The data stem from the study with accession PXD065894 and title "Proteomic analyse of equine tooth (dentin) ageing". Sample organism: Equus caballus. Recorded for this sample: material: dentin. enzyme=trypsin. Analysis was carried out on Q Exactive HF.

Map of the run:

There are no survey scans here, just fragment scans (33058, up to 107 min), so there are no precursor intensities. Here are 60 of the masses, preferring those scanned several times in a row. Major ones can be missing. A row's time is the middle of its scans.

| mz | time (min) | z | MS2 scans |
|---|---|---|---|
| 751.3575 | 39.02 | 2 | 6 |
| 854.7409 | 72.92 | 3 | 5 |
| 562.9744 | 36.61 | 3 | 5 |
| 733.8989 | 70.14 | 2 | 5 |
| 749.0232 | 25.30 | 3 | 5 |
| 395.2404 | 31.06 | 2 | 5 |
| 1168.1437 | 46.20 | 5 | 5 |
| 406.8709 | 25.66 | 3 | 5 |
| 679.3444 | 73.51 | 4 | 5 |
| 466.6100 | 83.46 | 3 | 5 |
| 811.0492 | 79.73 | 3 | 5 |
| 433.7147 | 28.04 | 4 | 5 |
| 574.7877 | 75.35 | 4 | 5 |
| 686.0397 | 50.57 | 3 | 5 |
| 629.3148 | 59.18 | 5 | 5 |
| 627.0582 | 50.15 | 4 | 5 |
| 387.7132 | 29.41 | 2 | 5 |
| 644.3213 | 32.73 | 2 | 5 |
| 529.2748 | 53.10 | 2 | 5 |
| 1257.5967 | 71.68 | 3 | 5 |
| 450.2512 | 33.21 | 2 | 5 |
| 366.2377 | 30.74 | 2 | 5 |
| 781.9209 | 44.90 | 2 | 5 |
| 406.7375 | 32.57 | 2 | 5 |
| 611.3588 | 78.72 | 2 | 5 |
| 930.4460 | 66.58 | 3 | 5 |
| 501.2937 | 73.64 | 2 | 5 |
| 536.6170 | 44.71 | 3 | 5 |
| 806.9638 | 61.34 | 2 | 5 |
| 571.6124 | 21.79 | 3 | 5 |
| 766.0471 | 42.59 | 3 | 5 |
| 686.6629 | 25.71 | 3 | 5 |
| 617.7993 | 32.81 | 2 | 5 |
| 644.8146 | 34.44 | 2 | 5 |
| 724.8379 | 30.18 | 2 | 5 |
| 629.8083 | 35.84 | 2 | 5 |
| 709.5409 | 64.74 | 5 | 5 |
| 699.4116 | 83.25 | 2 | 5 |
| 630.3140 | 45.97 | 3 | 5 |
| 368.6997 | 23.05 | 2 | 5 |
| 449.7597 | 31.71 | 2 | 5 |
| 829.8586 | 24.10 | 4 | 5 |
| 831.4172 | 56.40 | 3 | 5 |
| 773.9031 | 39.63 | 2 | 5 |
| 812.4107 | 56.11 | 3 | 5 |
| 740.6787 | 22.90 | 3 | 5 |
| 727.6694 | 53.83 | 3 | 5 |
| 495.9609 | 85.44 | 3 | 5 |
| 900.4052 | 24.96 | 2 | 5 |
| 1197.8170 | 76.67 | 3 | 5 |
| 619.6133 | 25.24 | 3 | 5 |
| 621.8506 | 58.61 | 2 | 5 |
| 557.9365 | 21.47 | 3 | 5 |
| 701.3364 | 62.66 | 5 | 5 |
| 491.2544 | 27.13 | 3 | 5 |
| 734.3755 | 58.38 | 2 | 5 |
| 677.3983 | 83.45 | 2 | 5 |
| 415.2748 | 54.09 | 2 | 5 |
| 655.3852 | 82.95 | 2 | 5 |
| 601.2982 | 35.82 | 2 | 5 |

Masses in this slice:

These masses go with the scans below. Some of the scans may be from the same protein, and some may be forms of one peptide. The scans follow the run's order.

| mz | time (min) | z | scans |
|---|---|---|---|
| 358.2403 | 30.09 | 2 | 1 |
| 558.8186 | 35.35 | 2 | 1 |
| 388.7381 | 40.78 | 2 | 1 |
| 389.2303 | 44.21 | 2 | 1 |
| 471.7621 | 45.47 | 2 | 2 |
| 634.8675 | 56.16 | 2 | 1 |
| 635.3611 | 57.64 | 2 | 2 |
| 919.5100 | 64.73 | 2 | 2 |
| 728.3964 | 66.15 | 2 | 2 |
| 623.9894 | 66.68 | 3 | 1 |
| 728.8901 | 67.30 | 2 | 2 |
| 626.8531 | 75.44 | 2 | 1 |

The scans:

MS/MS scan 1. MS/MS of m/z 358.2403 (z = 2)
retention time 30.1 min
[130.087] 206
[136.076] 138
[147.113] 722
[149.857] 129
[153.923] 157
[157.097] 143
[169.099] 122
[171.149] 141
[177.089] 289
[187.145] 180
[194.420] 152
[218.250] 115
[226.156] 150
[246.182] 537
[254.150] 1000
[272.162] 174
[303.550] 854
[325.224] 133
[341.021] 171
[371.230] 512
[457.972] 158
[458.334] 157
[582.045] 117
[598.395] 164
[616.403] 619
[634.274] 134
Plausible peptides:
1. VGTLVVK (firm)
Fragment ions: [(130.087, "y1-NH3"), (147.113, "y1"), (157.097, "b2"), (246.182, "y2"), (254.150, "int. GTL-H2O"), (272.162, "int. GTL"), (371.230, "b4"), (458.334, "y4"), (598.395, "y6-H2O"), (616.403, "y6")]

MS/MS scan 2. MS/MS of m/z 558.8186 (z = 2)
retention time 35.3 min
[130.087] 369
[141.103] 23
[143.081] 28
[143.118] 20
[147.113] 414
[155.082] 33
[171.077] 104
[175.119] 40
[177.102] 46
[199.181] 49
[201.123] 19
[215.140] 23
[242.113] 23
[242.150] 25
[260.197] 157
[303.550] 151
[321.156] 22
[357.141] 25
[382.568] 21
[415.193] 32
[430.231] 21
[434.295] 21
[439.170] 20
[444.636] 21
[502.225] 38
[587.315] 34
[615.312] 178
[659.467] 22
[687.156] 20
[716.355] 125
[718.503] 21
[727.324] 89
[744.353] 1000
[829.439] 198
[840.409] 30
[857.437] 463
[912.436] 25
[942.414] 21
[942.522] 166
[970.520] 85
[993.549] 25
Plausible peptides:
1. RQ(deam)ESLELIK (firm)
Fragment ions: [(130.087, "y1-NH3"), (147.113, "y1"), (201.123, "int. SL"), (260.197, "y2"), (415.193, "b3"), (502.225, "b4"), (587.315, "a5"), (615.312, "b5"), (716.355, "a6"), (727.324, "b6-NH3"), (744.353, "b6"), (829.439, "a7"), (840.409, "b7-NH3"), (857.437, "b7"), (942.522, "y8-H2O"), (970.520, "b8")]

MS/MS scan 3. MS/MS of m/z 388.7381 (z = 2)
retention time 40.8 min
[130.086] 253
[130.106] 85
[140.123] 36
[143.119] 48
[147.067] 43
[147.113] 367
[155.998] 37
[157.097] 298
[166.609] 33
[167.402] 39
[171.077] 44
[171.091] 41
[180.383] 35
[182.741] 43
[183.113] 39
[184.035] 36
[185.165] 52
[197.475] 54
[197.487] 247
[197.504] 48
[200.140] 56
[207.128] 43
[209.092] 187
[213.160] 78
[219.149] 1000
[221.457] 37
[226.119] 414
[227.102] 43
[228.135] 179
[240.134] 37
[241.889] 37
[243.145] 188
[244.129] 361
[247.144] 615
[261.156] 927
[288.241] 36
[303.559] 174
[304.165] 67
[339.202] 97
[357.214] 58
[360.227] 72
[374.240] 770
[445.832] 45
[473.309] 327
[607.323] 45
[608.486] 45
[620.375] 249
Plausible peptides:
1. GVFVLNK (firm)
Fragment ions: [(130.086, "y1-NH3"), (147.113, "y1"), (157.097, "b2"), (185.165, "int. VL-CO"), (200.140, "int. LN-CO"), (213.160, "int. VL"), (219.149, "int. VF-CO"), (228.135, "int. LN"), (243.145, "y2-H2O"), (244.129, "y2-NH3"), (247.144, "int. VF"), (261.156, "y2"), (304.165, "b3"), (357.214, "y3-NH3"), (360.227, "y6 2+"), (374.240, "y3"), (473.309, "y4"), (620.375, "y5")]

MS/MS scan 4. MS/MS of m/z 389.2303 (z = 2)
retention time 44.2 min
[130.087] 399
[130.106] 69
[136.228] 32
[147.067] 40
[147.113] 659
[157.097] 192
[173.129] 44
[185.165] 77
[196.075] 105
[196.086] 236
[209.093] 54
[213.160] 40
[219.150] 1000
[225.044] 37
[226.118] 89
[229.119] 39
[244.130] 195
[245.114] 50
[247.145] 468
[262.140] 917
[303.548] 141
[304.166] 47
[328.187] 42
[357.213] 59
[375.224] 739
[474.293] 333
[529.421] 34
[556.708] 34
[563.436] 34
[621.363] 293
Compared with scan 3, this peptide measures about 0.98 Da heavier. The peaks in common include scan 3's b2, b3 and y1. Shifted by that mass: scan 3's y2 to 262.140, y3 to 375.224, y4 to 474.293, y5 to 621.363.
Plausible peptides:
1. GVFVLN(deam)K (firm)
Fragment ions: [(130.087, "y1-NH3"), (147.113, "y1"), (157.097, "b2"), (185.165, "int. VL-CO"), (213.160, "int. VL"), (219.150, "int. VF-CO"), (229.119, "int. LN(deam)"), (244.130, "y2-H2O"), (245.114, "y2-NH3"), (247.145, "int. VF"), (262.140, "y2"), (304.166, "b3"), (328.187, "int. VLN(deam)"), (357.213, "y3-H2O"), (375.224, "y3"), (474.293, "y4"), (621.363, "y5")]

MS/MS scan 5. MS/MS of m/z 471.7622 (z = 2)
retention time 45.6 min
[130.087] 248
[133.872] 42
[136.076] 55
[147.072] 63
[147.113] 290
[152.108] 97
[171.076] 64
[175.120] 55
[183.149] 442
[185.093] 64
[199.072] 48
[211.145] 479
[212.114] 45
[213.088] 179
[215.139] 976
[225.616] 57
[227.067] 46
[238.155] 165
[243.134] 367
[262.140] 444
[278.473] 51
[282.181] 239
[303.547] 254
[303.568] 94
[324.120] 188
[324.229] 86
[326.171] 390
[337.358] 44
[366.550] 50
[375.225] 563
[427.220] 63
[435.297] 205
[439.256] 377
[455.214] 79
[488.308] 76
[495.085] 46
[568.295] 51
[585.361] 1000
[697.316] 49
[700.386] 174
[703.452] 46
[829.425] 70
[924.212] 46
Plausible peptides:
1. LEDPLLN(deam)K (firm)
Fragment ions: [(130.087, "y1-NH3"), (147.113, "y1"), (183.149, "int. PL-CO"), (185.093, "int. DP-CO"), (211.145, "int. PL"), (213.088, "int. DP"), (215.139, "a2"), (243.134, "b2"), (262.140, "y2"), (324.229, "int. PLL"), (326.171, "int. DPL"), (375.225, "y3"), (427.220, "a4"), (439.256, "int. DPLL"), (455.214, "b4"), (488.308, "y4"), (568.295, "b5"), (585.361, "y5"), (700.386, "y6"), (829.425, "y7")]

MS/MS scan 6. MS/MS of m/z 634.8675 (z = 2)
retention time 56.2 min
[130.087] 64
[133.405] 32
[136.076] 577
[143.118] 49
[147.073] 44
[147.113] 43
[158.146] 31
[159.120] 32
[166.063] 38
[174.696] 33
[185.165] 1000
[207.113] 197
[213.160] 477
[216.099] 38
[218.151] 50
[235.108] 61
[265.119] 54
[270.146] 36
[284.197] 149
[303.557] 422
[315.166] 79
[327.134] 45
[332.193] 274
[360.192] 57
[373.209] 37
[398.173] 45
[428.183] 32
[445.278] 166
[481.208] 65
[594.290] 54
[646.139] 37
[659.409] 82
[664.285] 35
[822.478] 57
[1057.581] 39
Plausible peptides:
1. LVAYYTLINAK (firm)
Fragment ions: [(130.087, "y1-NH3"), (136.076, "immonium Y"), (147.113, "y1"), (185.165, "a2"), (207.113, "int. AY-CO"), (213.160, "b2"), (218.151, "y2"), (235.108, "int. AY"), (265.119, "int. YT"), (284.197, "b3"), (315.166, "y3-NH3"), (327.134, "int. YY"), (332.193, "y3"), (398.173, "int. AYY"), (428.183, "int. YYT"), (445.278, "y4"), (659.409, "y6"), (822.478, "y7")]

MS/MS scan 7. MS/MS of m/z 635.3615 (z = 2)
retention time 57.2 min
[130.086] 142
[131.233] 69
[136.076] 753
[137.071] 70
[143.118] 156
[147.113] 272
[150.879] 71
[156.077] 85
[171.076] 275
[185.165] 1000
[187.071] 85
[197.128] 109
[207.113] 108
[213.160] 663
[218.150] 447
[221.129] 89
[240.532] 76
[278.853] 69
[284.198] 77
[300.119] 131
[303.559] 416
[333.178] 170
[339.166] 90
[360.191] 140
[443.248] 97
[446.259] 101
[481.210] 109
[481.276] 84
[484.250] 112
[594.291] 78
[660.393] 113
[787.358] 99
Compared with scan 6, the neutral mass is about 0.99 Da heavier. Recurring here: that scan's b2, b3, y1 and y2. Moved by the same mass: that scan's y3 to 333.178, y4 to 446.259, y6 to 660.393.
Plausible peptides:
1. LVAYYTLIN(deam)AK (firm)
Fragment ions: [(130.086, "y1-NH3"), (136.076, "immonium Y"), (147.113, "y1"), (185.165, "a2"), (187.071, "int. N(deam)A"), (213.160, "b2"), (218.150, "y2"), (284.198, "b3"), (333.178, "y3"), (443.248, "int. TLIN(deam)"), (446.259, "y4"), (660.393, "y6")]

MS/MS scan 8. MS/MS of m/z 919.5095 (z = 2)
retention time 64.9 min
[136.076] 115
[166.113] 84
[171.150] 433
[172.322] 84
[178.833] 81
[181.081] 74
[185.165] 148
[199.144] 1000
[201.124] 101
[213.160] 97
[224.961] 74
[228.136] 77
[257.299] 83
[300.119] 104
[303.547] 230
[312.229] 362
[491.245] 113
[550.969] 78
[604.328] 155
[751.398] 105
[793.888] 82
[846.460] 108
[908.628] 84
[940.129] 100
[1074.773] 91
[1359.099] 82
Plausible peptides:
1. VVLVGAQSGYLFIQTDK (good)
Fragment ions: [(136.076, "immonium Y"), (171.150, "a2"), (185.165, "int. VL-CO"), (199.144, "b2"), (213.160, "int. VL"), (228.136, "int. VGA"), (312.229, "b3"), (491.245, "y4"), (604.328, "y5"), (751.398, "y6"), (846.460, "y7-H2O")]

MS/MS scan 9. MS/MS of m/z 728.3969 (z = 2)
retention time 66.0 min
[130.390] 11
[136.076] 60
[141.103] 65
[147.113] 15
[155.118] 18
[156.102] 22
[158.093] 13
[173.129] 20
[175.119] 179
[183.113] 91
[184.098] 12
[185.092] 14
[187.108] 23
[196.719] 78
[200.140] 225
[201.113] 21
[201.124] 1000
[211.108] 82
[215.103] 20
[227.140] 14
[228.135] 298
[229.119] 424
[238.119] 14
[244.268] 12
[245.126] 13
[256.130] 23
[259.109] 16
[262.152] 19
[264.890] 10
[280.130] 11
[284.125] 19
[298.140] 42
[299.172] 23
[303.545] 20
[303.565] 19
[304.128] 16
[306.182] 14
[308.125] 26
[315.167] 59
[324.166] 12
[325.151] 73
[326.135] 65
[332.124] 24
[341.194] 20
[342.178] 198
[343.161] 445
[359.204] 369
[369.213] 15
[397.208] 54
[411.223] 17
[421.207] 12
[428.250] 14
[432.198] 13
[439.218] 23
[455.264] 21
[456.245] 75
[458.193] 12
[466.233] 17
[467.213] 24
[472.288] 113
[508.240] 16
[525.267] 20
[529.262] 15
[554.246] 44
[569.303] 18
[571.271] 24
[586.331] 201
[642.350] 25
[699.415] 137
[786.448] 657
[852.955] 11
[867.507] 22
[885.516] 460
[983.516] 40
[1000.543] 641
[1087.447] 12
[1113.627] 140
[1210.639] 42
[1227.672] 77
Plausible peptides:
1. DLNLDVSINLPSR (firm)
Fragment ions: [(158.093, "y1-NH3"), (175.119, "y1"), (185.092, "int. PS"), (187.108, "int. VS"), (200.140, "int. LN-CO"), (201.124, "a2"), (211.108, "b2-H2O"), (215.103, "int. DV"), (228.135, "int. LN"), (229.119, "b2"), (245.126, "y2-NH3"), (262.152, "y2"), (315.167, "a3"), (325.151, "b3-H2O"), (326.135, "b3-NH3"), (341.194, "y3-H2O"), (342.178, "y3-NH3"), (343.161, "b3"), (359.204, "y3"), (428.250, "a4"), (439.218, "b4-NH3"), (455.264, "y4-NH3"), (456.245, "b4"), (472.288, "y4"), (554.246, "b5-NH3"), (569.303, "y5-NH3"), (571.271, "b5"), (586.331, "y5"), (699.415, "y6"), (786.448, "y7"), (867.507, "y8-H2O"), (885.516, "y8"), (983.516, "y9-NH3"), (1000.543, "y9"), (1113.627, "y10"), (1210.639, "y11-NH3"), (1227.672, "y11")]

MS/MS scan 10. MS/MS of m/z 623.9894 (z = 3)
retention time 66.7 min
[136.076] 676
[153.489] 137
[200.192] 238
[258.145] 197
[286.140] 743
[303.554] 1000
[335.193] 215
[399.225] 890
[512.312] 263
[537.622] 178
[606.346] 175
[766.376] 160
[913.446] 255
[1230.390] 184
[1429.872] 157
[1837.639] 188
Plausible peptides:
1. (cam)-VELLYNPAFC(cam)SLATSK (speculative)
Fragment ions: [(136.076, "immonium Y"), (258.145, "a2"), (286.140, "b2"), (335.193, "y3"), (399.225, "b3"), (512.312, "b4"), (606.346, "y6"), (766.376, "y7"), (913.446, "y8")]

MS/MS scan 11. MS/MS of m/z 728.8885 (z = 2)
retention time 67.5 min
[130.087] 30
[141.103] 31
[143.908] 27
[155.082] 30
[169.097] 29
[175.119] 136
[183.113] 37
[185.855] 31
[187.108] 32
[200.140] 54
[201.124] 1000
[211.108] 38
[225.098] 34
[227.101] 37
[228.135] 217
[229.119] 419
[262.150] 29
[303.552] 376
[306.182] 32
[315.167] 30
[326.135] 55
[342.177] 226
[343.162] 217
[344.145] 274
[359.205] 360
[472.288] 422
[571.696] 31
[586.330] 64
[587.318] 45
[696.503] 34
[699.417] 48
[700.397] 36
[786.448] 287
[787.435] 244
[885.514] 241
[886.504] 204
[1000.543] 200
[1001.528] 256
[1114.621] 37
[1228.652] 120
Against scan 9, the neutral mass is about 0.98 Da heavier. The peaks in common include that scan's y2, y3, y4, y5, y6, y7, y8 and y9. Shifted by that mass: scan 9's b3 to 344.145, y11 to 1228.652.
Plausible peptides:
1. DLN(deam)LDVSINLPSR (tentative)
2. DLNLDVSIN(deam)LPSR (speculative)
The doubt is over which residue is modified.
Fragment ions, assuming the first: [(169.097, "int. VS-H2O"), (175.119, "y1"), (187.108, "int. VS"), (200.140, "int. IN-CO"), (201.124, "a2"), (211.108, "b2-H2O"), (228.135, "int. IN"), (229.119, "b2"), (262.150, "y2"), (315.167, "int. SIN"), (326.135, "b3-H2O"), (342.177, "y3-NH3"), (344.145, "b3"), (359.205, "y3"), (472.288, "y4"), (586.330, "y5"), (699.417, "y6"), (786.448, "y7"), (885.514, "y8"), (1000.543, "y9"), (1228.652, "y11")]

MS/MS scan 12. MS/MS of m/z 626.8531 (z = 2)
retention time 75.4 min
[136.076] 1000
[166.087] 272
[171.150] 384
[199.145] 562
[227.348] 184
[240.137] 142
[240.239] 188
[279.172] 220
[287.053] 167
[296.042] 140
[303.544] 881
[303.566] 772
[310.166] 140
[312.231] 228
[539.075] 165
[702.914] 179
Against scan 8, the neutral mass is about 585.31 Da lighter. The peaks in common include scan 8's b2 and b3. Moved by the same mass: scan 8's y6 to 166.087 (y1 here).
Plausible peptides:
1. VVLVGAQSGYLF (fair)
Fragment ions: [(136.076, "immonium Y"), (166.087, "y1"), (171.150, "a2"), (199.145, "b2"), (279.172, "y2"), (312.231, "b3")]

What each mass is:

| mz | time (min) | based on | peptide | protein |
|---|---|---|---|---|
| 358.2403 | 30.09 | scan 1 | VGTLVVK | Complement C3 (A0A9L0RG95) |
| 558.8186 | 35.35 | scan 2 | RQ(deam)ESLELIK | Complement C3 (A0A9L0RG95) |
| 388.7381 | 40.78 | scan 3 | GVFVLNK | Complement C3 (A0A9L0RG95) |
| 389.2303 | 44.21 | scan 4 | GVFVLN(deam)K | Complement C3 (A0A9L0RG95) |
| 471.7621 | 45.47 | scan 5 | LEDPLLN(deam)K | Complement C3 (A0A9L0RG95) |
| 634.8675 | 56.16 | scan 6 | LVAYYTLINAK | Complement C3 (A0A9L0RG95) |
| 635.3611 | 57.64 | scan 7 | LVAYYTLIN(deam)AK | Complement C3 (A0A9L0RG95) |
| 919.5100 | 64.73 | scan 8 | VVLVGAQSGYLFIQTDK | Complement C3 (A0A9L0RG95) |
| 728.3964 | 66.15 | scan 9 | DLNLDVSINLPSR | Complement C3 (A0A9L0RG95) |
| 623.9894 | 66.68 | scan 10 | (cam)-VELLYNPAFC(cam)SLATSK (only a guess) | Complement C3 (A0A9L0RG95), if the peptide is right |
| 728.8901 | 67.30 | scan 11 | DLN(deam)LDVSINLPSR (site uncertain) | Complement C3 (A0A9L0RG95) |
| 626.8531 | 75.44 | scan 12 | VVLVGAQSGYLF (uncertain) | Complement C3 (A0A9L0RG95), if the peptide is right |

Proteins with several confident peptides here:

- Scans 1, 2, 3, 4, 5, 6, 7, 8, 9 and 11: 7 peptides of Complement C3 (C3, A0A9L0RG95). These scans cover residues 193-209, 603-613, 632-638, 673-679, 1115-1123, 1275-1282 and 1364-1376 of its 1736 residues. Scans 10 and 12 may belong here too.